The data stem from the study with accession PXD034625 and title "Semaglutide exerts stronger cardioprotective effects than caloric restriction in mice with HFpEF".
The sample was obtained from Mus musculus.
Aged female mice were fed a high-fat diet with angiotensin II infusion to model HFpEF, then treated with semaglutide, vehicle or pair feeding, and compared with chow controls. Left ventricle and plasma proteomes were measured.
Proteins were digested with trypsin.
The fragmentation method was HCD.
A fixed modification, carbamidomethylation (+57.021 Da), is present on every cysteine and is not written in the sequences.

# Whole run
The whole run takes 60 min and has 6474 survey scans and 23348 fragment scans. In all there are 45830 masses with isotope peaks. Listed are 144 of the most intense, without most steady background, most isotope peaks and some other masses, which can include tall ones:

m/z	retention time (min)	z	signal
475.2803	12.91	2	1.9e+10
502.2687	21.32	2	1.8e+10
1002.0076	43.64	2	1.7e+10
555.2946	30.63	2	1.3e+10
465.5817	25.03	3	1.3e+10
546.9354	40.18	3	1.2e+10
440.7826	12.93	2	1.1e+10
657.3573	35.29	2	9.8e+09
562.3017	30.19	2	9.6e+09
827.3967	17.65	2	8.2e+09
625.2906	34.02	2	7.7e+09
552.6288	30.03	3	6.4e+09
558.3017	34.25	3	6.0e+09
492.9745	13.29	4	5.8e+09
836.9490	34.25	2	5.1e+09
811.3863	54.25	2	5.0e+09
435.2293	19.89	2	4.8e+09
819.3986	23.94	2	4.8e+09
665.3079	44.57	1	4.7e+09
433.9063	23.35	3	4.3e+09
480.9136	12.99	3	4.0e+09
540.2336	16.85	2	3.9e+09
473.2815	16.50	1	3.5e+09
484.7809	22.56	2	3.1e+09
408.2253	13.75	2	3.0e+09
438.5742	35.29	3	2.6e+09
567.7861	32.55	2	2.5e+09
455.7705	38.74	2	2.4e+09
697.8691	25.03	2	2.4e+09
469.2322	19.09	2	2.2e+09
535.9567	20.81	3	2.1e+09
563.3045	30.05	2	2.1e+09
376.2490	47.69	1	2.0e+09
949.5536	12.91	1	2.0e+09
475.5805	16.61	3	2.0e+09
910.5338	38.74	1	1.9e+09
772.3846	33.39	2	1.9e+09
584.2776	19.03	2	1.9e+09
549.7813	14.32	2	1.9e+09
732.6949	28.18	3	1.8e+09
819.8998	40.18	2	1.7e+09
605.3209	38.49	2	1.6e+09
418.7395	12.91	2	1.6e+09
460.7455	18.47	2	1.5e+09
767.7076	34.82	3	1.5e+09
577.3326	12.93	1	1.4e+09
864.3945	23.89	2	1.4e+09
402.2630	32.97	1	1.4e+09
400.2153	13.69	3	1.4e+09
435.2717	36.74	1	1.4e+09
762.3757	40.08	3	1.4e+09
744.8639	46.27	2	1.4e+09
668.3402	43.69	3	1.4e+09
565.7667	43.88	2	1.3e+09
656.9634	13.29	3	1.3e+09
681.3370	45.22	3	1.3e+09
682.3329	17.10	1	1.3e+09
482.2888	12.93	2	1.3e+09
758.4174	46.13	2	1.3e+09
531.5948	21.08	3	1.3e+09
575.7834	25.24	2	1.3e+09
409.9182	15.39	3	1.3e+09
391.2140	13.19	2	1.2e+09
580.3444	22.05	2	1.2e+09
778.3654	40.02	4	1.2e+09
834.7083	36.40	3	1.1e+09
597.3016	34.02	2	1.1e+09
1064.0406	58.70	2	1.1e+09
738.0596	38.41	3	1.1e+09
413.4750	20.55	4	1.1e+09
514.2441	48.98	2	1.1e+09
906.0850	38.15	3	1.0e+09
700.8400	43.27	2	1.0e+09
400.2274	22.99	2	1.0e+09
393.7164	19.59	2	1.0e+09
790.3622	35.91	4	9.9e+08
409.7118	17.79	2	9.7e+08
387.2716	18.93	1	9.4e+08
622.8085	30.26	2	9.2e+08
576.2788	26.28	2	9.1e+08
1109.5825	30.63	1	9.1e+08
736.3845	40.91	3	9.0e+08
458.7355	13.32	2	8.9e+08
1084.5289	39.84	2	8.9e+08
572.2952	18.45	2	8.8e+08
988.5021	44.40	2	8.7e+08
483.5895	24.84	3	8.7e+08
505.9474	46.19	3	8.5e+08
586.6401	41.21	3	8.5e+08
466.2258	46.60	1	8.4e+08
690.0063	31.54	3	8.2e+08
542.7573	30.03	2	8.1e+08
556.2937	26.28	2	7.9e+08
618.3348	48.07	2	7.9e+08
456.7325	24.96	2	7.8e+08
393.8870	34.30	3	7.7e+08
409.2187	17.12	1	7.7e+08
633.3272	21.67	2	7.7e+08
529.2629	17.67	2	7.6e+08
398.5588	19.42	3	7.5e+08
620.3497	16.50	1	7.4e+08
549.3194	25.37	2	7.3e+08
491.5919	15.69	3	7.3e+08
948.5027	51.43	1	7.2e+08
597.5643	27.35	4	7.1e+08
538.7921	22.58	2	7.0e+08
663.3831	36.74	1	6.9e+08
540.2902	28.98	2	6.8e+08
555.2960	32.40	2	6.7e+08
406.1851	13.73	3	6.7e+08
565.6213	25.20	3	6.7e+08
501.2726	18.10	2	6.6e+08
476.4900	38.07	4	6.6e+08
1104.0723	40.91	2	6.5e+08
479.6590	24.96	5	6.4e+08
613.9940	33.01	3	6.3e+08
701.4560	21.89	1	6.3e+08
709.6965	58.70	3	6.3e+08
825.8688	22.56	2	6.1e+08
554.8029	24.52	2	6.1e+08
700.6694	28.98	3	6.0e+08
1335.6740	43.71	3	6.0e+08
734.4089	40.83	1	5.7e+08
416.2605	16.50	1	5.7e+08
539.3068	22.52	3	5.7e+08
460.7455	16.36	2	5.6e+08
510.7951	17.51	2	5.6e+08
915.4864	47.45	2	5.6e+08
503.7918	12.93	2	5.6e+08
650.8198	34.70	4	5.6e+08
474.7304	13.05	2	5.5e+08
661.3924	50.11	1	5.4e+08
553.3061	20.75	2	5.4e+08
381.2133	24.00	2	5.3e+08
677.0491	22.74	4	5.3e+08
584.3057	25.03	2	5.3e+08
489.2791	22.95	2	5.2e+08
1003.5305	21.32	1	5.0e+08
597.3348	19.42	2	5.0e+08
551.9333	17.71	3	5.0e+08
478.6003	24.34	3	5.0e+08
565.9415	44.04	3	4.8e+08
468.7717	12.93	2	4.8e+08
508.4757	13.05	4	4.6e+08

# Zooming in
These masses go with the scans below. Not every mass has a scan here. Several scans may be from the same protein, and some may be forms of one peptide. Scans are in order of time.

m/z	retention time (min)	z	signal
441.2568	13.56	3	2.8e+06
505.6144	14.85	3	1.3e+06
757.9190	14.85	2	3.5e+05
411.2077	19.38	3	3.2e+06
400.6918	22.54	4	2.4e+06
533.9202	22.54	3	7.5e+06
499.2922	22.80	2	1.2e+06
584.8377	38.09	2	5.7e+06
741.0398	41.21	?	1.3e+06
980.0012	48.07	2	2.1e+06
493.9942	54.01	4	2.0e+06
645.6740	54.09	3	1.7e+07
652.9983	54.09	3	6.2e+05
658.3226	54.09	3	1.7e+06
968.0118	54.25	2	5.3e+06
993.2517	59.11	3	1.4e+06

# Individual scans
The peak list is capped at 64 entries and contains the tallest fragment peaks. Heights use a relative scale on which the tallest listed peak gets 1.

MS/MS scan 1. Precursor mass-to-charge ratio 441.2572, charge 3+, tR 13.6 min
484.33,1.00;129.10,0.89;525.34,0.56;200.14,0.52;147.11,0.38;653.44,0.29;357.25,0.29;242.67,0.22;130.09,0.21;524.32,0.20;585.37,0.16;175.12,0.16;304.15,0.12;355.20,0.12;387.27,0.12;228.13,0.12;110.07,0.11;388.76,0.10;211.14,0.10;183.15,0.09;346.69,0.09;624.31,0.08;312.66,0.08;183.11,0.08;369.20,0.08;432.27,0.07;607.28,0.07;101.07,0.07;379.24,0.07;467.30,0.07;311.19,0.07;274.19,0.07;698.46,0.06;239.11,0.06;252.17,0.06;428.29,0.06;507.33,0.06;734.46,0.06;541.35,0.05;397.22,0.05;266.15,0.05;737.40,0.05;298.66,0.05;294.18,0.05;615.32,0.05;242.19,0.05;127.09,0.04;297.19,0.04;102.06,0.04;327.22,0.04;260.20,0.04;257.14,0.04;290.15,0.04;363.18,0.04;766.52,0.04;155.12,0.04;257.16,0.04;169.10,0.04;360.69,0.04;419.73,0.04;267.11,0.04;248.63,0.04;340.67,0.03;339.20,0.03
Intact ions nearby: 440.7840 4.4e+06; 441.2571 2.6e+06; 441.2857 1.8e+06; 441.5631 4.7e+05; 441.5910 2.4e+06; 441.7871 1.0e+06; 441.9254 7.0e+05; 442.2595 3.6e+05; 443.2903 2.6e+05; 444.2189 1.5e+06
Putative peptide: KTHEQLTPLVR, 99%
Protein: Apolipoprotein A-II (Apoa2, P09813)
Peaks accounted for:
101.07 → immonium Q
102.06 → immonium E
110.07 → immonium H
175.12 → y1
242.67 → y4 2+
248.63 → b4 2+
257.16 → y2-NH3
274.19 → y2
304.15 → b5-NH3 2+
312.66 → b5 2+
360.69 → b6-NH3 2+
369.20 → b6 2+
387.27 → y3
419.73 → b7 2+
467.30 → y4-NH3
484.33 → y4
585.37 → y5
607.28 → b5-NH3
624.31 → b5
698.46 → y6
737.40 → b6

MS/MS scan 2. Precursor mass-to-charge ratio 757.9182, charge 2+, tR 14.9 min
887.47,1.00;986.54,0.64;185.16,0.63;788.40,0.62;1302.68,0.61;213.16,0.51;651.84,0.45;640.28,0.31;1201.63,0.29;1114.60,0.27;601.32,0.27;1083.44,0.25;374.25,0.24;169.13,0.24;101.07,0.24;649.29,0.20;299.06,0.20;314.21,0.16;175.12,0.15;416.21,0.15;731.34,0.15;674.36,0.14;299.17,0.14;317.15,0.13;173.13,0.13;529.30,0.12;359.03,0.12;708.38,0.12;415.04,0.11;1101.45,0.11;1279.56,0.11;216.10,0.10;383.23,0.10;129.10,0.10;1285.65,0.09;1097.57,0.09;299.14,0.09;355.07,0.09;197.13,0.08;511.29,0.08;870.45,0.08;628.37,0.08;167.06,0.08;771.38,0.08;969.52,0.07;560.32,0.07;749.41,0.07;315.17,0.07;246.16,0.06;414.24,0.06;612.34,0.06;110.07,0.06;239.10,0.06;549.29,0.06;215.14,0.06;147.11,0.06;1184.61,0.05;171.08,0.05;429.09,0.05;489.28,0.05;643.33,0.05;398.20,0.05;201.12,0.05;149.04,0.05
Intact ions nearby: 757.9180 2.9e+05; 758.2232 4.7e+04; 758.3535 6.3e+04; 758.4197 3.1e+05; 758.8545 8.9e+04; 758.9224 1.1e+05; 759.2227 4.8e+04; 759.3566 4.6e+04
Putative peptide: VITSQVVNNADKAR, 99%
Protein: Inter-alpha-trypsin inhibitor heavy chain H1 (Itih1, Q61702)
Peaks accounted for:
101.07 → immonium Q
175.12 → y1
185.16 → a2
197.13 → int IT-H2O
213.16 → b2
215.14 → int IT
216.10 → int SQ
246.16 → y2
299.14 → int TSQ-H2O
314.21 → b3
315.17 → int SQV
317.15 → int TSQ
374.25 → y3
383.23 → b4-H2O
414.24 → int SQVV
416.21 → int TSQV
489.28 → y4
511.29 → b5-H2O
529.30 → b5
549.29 → y10-NH3 2+
560.32 → y5
601.32 → y11 2+
628.37 → b6
643.33 → y12-NH3 2+
651.84 → y12 2+
674.36 → y6
708.38 → y13 2+
771.38 → y7-NH3
788.40 → y7
870.45 → y8-NH3
887.47 → y8
969.52 → y9-NH3
986.54 → y9
1097.57 → y10-NH3
1114.60 → y10
1184.61 → y11-NH3
1201.63 → y11
1285.65 → y12-NH3
1302.68 → y12

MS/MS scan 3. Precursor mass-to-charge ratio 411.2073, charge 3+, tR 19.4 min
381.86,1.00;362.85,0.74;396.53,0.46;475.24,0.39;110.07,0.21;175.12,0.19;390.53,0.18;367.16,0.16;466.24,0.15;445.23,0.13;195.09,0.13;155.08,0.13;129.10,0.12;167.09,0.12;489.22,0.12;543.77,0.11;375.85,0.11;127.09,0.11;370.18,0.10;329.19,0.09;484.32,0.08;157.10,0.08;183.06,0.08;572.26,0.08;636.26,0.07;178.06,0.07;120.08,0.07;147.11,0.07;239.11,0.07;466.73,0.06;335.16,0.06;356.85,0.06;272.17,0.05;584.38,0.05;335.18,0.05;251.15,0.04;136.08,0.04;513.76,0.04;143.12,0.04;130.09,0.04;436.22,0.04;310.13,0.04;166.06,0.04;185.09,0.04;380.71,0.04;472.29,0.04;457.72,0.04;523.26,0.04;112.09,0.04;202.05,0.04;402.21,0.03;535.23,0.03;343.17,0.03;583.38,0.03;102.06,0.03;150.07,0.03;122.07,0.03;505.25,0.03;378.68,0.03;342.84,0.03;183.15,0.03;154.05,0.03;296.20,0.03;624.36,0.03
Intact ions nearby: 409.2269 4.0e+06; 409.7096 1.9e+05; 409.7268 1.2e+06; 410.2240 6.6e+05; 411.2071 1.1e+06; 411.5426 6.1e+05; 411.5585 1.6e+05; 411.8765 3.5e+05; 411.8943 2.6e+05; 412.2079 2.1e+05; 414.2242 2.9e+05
Putative peptide: unidentified

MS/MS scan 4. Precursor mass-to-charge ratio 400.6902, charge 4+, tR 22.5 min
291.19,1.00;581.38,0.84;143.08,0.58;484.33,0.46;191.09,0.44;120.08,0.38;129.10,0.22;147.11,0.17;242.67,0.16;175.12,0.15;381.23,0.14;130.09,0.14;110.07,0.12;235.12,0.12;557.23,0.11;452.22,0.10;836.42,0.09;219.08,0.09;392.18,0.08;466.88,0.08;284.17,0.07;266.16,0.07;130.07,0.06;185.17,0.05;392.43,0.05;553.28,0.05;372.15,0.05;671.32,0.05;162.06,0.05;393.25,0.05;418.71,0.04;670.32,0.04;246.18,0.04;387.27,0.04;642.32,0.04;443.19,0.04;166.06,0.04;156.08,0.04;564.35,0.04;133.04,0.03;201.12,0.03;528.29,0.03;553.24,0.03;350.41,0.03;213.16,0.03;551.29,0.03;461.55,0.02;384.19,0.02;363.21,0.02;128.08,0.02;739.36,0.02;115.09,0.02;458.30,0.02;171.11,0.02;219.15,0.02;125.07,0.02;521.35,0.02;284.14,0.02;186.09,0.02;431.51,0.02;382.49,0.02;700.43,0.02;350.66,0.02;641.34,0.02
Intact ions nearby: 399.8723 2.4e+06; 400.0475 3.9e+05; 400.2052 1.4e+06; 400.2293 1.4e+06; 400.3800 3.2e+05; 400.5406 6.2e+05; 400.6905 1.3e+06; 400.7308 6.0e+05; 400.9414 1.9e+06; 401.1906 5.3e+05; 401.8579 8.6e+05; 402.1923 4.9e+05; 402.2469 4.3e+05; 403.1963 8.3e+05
Putative peptide: NPDGDHKPWCFVK, 99%
Protein: Factor VII-activating protease (Habp2, Q8K0D2)
Peaks accounted for:
110.07 → immonium H
120.08 → immonium F
129.10 → y1-H2O
130.09 → y1-NH3
133.04 → immonium C(cam)
147.11 → y1
246.18 → y2
393.25 → y3
418.71 → y6 2+
551.29 → y8 2+
553.28 → y4
739.36 → y5
836.42 → y6

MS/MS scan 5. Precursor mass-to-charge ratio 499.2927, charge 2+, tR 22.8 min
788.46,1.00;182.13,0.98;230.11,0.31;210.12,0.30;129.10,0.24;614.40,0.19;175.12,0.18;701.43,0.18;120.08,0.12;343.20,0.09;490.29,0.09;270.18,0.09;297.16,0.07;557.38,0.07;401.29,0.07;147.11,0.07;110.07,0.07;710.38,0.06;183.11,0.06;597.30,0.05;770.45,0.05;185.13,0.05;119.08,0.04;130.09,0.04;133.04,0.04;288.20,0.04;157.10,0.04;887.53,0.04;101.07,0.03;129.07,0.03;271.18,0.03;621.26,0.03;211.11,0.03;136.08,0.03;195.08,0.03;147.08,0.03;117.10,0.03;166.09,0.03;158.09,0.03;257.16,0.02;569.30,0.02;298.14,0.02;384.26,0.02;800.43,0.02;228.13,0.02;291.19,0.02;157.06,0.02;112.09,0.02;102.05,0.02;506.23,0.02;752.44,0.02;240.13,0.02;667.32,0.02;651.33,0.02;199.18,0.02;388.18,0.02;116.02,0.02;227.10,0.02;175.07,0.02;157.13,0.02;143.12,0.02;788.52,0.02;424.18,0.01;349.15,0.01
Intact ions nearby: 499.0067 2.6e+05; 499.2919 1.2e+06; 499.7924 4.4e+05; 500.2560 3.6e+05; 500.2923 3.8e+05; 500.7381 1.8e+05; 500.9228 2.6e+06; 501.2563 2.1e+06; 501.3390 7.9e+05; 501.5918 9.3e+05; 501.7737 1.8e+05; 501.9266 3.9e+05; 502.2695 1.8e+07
Putative peptide: QVS(-18.01)SGGVLLR, 85%; alternatively something unlisted, 15%
Protein: Complement C1q subcomponent subunit C (C1qc, Q02105)
Peaks accounted for:
101.07 → a1
112.09 → immonium R-NH3
158.09 → y1-NH3
175.12 → y1
210.12 → b2-H2O
211.11 → b2-NH3
228.13 → b2
270.18 → int GVL
271.18 → y2-NH3
288.20 → y2
297.16 → b3
384.26 → y3-NH3
401.29 → y3
424.18 → b5-NH3
490.29 → parent-H2O 2+
557.38 → y5
569.30 → a7
597.30 → b7
614.40 → y6
701.43 → y7
710.38 → b8
752.44 → y8-H2O
770.45 → y8

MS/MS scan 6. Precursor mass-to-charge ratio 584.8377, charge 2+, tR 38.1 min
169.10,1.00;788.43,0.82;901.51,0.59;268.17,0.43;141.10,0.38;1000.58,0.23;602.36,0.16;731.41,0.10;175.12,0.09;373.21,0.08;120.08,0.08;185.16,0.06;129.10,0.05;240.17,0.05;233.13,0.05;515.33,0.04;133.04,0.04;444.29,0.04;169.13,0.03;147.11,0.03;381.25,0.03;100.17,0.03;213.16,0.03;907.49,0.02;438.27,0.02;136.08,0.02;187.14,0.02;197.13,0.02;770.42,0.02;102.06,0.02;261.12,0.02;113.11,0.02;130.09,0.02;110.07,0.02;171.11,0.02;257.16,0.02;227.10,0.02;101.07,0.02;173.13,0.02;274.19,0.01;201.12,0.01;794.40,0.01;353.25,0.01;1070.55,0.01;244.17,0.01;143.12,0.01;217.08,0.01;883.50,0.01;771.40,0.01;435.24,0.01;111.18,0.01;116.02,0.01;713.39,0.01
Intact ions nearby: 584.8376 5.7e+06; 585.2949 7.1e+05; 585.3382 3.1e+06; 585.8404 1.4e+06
Putative peptide: (+26.02)-AAVLGESAGLVR, 85%; alternatively something unlisted, 15%
Protein: Inter-alpha-trypsin inhibitor heavy chain H1 (Itih1, Q61702)
Peaks accounted for:
102.06 → immonium E
141.10 → a2
143.12 → int AV-CO
169.10 → b2
171.11 → int AV
175.12 → y1
185.16 → int VL-CO
213.16 → int VL
217.08 → int ES
240.17 → a3
257.16 → y2-NH3
268.17 → b3
274.19 → y2
353.25 → a4
381.25 → b4
438.27 → b5
444.29 → y4
515.33 → y5
602.36 → y6
713.39 → y7-H2O
731.41 → y7
770.42 → y8-H2O
771.40 → y8-NH3
788.43 → y8
883.50 → y9-H2O
901.51 → y9
1000.58 → y10

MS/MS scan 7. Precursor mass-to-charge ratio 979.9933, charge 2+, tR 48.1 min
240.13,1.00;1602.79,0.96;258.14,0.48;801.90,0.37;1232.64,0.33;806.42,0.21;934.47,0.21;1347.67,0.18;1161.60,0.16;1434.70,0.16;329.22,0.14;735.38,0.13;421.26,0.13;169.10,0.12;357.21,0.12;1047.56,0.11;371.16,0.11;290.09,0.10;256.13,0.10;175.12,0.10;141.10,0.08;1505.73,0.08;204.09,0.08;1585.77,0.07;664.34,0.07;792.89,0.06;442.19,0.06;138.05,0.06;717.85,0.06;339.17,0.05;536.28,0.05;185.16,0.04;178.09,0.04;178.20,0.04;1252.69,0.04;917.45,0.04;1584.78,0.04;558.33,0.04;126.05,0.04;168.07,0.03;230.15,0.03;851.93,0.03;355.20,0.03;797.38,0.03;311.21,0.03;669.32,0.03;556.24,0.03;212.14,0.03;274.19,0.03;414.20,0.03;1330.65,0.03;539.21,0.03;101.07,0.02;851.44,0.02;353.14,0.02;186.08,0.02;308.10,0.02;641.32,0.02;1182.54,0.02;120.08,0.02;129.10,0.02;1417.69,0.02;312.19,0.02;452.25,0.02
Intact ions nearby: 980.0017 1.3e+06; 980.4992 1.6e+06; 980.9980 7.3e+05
Putative peptide: GSLVPASN(+0.98)ANLQAAQDFVR, 90%
Protein: Inter-alpha-trypsin inhibitor heavy chain H1 (Itih1, Q61702)
Peaks accounted for:
101.07 → immonium Q
120.08 → immonium F
141.10 → int PA-CO
169.10 → int PA
175.12 → y1
230.15 → a3
240.13 → b3-H2O
256.13 → int PAS
258.14 → b3
274.19 → y2
329.22 → a4
355.20 → int VPAS
357.21 → b4
371.16 → int PASN(+0.98)
414.20 → int N(+0.98)ANL
421.26 → y3
442.19 → int PASN(+0.98)A
536.28 → y4
556.24 → int PASN(+0.98)AN
664.34 → y5
717.85 → y13 2+
735.38 → y6
792.89 → y15-H2O 2+
801.90 → y15 2+
806.42 → y7
851.44 → y16 2+
851.93 → y16 2+ isotope
917.45 → y8-NH3
934.47 → y8
1047.56 → y9
1161.60 → y10
1232.64 → y11
1330.65 → y12-NH3
1347.67 → y12
1434.70 → y13
1505.73 → y14
1584.78 → y15-H2O
1585.77 → y15-NH3
1602.79 → y15

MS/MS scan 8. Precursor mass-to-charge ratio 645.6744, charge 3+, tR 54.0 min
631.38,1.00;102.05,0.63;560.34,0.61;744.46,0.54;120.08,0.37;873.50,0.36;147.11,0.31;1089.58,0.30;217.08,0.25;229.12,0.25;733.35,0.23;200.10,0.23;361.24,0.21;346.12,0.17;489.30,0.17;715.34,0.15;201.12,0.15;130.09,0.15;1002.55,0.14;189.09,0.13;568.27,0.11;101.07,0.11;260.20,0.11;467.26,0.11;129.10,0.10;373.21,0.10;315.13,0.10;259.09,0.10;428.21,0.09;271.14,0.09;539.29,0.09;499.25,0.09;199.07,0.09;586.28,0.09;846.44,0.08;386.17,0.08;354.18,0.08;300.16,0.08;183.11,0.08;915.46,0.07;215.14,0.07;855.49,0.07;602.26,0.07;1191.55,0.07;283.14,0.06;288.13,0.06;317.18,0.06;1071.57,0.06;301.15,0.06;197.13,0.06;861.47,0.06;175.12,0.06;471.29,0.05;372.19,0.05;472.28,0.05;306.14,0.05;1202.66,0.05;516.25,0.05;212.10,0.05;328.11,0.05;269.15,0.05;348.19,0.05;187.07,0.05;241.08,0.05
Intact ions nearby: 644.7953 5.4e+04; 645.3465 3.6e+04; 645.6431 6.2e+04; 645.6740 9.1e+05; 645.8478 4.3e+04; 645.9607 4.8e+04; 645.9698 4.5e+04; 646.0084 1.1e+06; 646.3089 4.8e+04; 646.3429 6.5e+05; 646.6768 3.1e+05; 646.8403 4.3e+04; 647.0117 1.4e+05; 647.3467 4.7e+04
Putative peptide: LDAQASFLSEELAAQTIK, 99%
Protein: Inter-alpha-trypsin inhibitor heavy chain H1 (Itih1, Q61702)
Peaks accounted for:
101.07 → immonium Q
102.05 → immonium E
120.08 → immonium F
129.10 → y1-H2O
130.09 → y1-NH3
147.11 → y1
187.07 → int DA
189.09 → int SE-CO
197.13 → int TI-H2O
199.07 → int SE-H2O
200.10 → int AQ
201.12 → a2
215.14 → int TI
217.08 → int SE
229.12 → b2
241.08 → int EE-H2O
259.09 → int EE
260.20 → y2
271.14 → int AQA
283.14 → int AQT-H2O
288.13 → int ASF-H2O
300.16 → b3
301.15 → int AQT
306.14 → int ASF
315.13 → int DAQ
328.11 → int SEE-H2O
346.12 → int SEE
348.19 → int SFL
361.24 → y3
372.19 → int AAQT
386.17 → int DAQA
428.21 → b4
471.29 → y4-H2O
472.28 → y4-NH3
489.30 → y4
499.25 → b5
560.34 → y5
568.27 → b6-H2O
586.28 → b6
631.38 → y6
715.34 → b7-H2O
733.35 → b7
744.46 → y7
846.44 → b8
855.49 → y8-H2O
873.50 → y8
915.46 → b9-H2O
1002.55 → y9
1071.57 → y10-H2O
1089.58 → y10
1191.55 → b11
1202.66 → y11

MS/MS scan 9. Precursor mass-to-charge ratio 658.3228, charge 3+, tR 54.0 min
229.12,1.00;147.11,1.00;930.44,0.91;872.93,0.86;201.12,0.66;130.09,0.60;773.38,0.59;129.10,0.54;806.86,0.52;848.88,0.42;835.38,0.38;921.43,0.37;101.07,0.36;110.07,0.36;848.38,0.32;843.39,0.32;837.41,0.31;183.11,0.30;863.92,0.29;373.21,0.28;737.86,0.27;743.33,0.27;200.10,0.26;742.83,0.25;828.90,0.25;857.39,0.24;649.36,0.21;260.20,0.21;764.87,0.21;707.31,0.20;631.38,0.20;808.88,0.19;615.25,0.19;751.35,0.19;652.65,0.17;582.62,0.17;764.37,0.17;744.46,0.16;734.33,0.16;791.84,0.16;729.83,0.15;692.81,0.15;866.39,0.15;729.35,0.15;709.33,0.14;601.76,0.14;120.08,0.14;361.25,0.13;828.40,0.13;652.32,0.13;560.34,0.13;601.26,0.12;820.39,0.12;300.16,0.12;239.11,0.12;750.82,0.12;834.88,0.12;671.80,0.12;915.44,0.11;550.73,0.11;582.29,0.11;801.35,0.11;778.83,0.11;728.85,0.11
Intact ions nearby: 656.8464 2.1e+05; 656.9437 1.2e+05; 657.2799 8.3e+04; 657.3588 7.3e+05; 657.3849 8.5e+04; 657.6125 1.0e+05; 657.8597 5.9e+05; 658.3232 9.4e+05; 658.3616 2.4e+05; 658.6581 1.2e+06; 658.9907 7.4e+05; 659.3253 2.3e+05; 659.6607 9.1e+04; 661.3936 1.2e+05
Against scan 8, this peptide measures about 37.95 Da heavier. Shared peaks include scan 8's b2, b3, y1, y2, y3, y5, y6 and y7.
Putative peptide: LDAQASFLSEELAAQTIK, carrying a calcium ion in place of two protons (+37.947 Da) at an undetermined site, 90%
Protein: Inter-alpha-trypsin inhibitor heavy chain H1 (Itih1, Q61702)
Peaks accounted for:
101.07 → immonium Q
120.08 → immonium F
129.10 → y1-H2O
130.09 → y1-NH3
147.11 → y1
200.10 → int AQ
201.12 → a2
229.12 → b2
260.20 → y2
300.16 → b3
361.25 → y3
560.34 → y5
582.29 → y16 3+
582.62 → y16 3+ isotope
631.38 → y6
652.32 → parent-H2O 3+
652.65 → parent-NH3 3+
728.85 → y13-H2O 2+
729.35 → y13-NH3 2+
737.86 → y13 2+
744.46 → y7
764.37 → y14-H2O 2+
764.87 → y14-H2O 2+ isotope
773.38 → y14 2+
828.40 → y15-H2O 2+
828.90 → y15-NH3 2+
837.41 → y15 2+
863.92 → y16-H2O 2+
872.93 → y16 2+
921.43 → y17-H2O 2+
930.44 → y17 2+

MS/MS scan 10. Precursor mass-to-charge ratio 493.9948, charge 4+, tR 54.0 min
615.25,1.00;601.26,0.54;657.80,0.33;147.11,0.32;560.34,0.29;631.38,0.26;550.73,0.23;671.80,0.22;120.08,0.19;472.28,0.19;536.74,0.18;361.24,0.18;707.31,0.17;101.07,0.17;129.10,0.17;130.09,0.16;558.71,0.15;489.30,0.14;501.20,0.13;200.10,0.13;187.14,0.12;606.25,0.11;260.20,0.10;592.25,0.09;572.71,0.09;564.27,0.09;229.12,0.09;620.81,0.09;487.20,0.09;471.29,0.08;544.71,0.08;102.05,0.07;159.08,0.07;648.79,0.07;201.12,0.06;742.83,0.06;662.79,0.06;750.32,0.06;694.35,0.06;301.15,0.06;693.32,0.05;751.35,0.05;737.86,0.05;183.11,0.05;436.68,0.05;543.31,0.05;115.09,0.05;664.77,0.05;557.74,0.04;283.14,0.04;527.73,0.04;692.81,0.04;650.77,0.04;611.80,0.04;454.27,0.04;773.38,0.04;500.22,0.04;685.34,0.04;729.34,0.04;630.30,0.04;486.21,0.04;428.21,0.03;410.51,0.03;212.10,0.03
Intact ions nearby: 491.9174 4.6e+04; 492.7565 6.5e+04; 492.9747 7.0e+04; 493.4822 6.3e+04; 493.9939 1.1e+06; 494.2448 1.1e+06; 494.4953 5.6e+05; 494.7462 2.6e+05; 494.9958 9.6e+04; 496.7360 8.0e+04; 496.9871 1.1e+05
Same neutral mass as scan 9, at another charge and at about the same time. Recurring here: that scan's b2, y1, y2, y3, y5, y6, y13 2+ and y14 2+.
Putative peptide: LDAQASFLSEELAAQTIK, carrying a calcium ion in place of two protons (+37.947 Da) at an undetermined site, 90%
Protein: Inter-alpha-trypsin inhibitor heavy chain H1 (Itih1, Q61702)
Peaks accounted for:
101.07 → immonium Q
102.05 → immonium E
120.08 → immonium F
129.10 → y1-H2O
130.09 → y1-NH3
147.11 → y1
201.12 → a2
229.12 → b2
260.20 → y2
283.14 → int AQT-H2O
301.15 → int AQT
361.24 → y3
428.21 → b4
471.29 → y4-H2O
472.28 → y4-NH3
489.30 → y4
543.31 → y5-NH3
560.34 → y5
564.27 → y10 2+
611.80 → y11-H2O 2+
620.81 → y11 2+
631.38 → y6
685.34 → y12-H2O 2+
694.35 → y12 2+
729.34 → y13-NH3 2+
737.86 → y13 2+
773.38 → y14 2+

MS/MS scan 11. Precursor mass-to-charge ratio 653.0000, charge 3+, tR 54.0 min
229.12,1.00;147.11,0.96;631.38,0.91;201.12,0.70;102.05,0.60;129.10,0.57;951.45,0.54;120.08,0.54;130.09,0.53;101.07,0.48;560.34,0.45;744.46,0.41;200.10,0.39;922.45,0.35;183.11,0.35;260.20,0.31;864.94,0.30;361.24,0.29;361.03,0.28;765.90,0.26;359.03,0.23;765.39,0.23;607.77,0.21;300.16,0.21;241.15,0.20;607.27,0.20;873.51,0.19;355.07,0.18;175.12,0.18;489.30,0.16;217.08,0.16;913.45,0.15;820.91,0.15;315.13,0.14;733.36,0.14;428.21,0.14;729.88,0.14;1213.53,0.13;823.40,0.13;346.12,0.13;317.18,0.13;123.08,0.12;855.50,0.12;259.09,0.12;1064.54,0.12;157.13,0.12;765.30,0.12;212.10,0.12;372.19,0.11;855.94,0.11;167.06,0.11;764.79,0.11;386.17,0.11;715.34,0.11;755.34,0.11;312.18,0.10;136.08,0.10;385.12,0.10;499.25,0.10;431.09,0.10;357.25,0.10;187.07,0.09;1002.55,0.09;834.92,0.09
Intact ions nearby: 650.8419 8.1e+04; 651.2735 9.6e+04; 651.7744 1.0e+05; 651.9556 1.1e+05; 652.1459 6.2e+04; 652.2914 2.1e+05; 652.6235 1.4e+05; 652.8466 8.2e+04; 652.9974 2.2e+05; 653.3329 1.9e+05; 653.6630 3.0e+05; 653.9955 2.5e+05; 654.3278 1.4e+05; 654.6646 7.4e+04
Relative to scan 8, this peptide measures about 21.98 Da heavier. The peaks in common include that scan's y1, y2, y3, y4, y5, y6, y7 and y8. Moved by the same mass: that scan's b11 to 1213.53.
Putative peptide: LDAQASFLSEELAAQTIK with a sodium ion in place of a proton (+21.982 Da) (unlocalised), 90%
Protein: Inter-alpha-trypsin inhibitor heavy chain H1 (Itih1, Q61702)
Peaks accounted for:
101.07 → immonium Q
102.05 → immonium E
120.08 → immonium F
129.10 → y1-H2O
130.09 → y1-NH3
147.11 → y1
187.07 → int DA
200.10 → int AQ
201.12 → a2
229.12 → b2
260.20 → y2
300.16 → b3
315.13 → int DAQ
361.24 → y3
372.19 → int AAQT
386.17 → int DAQA
428.21 → b4
489.30 → y4
499.25 → b5
560.34 → y5
631.38 → y6
715.34 → b7-H2O
729.88 → y13 2+
733.36 → b7
744.46 → y7
765.39 → y14 2+
765.90 → y14 2+ isotope
820.91 → y15-NH3 2+
855.50 → y8-H2O
855.94 → y16-H2O 2+
864.94 → y16 2+
873.51 → y8
913.45 → y17-H2O 2+
922.45 → y17 2+
1213.53 → b11

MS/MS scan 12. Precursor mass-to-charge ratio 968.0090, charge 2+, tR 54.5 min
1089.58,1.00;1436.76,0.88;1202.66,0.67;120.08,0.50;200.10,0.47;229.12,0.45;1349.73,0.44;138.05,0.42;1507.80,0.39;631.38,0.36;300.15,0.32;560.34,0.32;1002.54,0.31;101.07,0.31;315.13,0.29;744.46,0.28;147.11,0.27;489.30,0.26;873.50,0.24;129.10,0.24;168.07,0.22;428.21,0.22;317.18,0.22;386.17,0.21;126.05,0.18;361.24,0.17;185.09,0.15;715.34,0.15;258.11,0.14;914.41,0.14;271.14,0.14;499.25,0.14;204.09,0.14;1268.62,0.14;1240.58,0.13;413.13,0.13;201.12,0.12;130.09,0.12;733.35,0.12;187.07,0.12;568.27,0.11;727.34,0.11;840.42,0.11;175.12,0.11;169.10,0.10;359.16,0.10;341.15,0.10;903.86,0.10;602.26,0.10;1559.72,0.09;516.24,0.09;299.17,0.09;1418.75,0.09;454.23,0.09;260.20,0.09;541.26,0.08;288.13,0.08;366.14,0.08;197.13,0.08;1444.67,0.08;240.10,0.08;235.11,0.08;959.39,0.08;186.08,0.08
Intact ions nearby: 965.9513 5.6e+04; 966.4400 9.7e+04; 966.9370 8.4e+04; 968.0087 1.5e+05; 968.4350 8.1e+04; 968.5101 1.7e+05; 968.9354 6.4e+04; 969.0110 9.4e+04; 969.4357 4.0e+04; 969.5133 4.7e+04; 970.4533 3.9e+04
Same neutral mass as scan 8, at another charge. Recurring here: that scan's y4, y5, y6, y7, y8, y9, y10 and y11.
Putative peptide: LDAQASFLSEELAAQTIK, 99%
Protein: Inter-alpha-trypsin inhibitor heavy chain H1 (Itih1, Q61702)
Peaks accounted for:
101.07 → immonium Q
120.08 → immonium F
129.10 → y1-H2O
130.09 → y1-NH3
147.11 → y1
187.07 → int DA
200.10 → int AQ
201.12 → a2
229.12 → b2
235.11 → int SF
260.20 → y2
271.14 → int AQA
300.15 → b3
315.13 → int DAQ
361.24 → y3
386.17 → int DAQA
428.21 → b4
489.30 → y4
499.25 → b5
560.34 → y5
568.27 → b6-H2O
631.38 → y6
715.34 → b7-H2O
733.35 → b7
744.46 → y7
873.50 → y8
1002.54 → y9
1089.58 → y10
1202.66 → y11
1349.73 → y12
1418.75 → y13-H2O
1436.76 → y13
1507.80 → y14

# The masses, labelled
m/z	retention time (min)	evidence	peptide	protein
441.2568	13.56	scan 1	KTHEQLTPLVR	Apoa2
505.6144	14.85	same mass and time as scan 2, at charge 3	VITSQVVNNADKAR	Itih1
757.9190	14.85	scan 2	VITSQVVNNADKAR	Itih1
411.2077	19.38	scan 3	no label	-
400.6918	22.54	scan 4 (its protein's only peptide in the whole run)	NPDGDHKPWCFVK	Habp2 (rests on one peptide)
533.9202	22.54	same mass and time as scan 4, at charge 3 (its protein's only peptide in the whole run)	NPDGDHKPWCFVK	Habp2 (rests on one peptide)
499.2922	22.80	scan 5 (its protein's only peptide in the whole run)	QVS(-18.01)SGGVLLR	C1qc (rests on one peptide)
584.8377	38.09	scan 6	(+26.02)-AAVLGESAGLVR	Itih1
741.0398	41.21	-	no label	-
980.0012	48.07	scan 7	GSLVPASN(+0.98)ANLQAAQDFVR	Itih1
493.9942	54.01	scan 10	LDAQASFLSEELAAQTIK, carrying a calcium ion in place of two protons (+37.947 Da) at an undetermined site	Itih1
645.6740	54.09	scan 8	LDAQASFLSEELAAQTIK	Itih1
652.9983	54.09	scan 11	LDAQASFLSEELAAQTIK with a sodium ion in place of a proton (+21.982 Da); the site is not settled	Itih1
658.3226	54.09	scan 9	LDAQASFLSEELAAQTIK with a calcium ion in place of two protons (+37.947 Da) (unlocalised)	Itih1
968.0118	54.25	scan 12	LDAQASFLSEELAAQTIK	Itih1
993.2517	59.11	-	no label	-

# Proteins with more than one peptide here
- Scans 2, 6, 7, 8, 9, 10, 11 and 12: 4 peptides of Inter-alpha-trypsin inhibitor heavy chain H1 (Itih1, Q61702). These scans cover residues 67-80, 123-134, 202-219 and 339-357 of its 907 residues.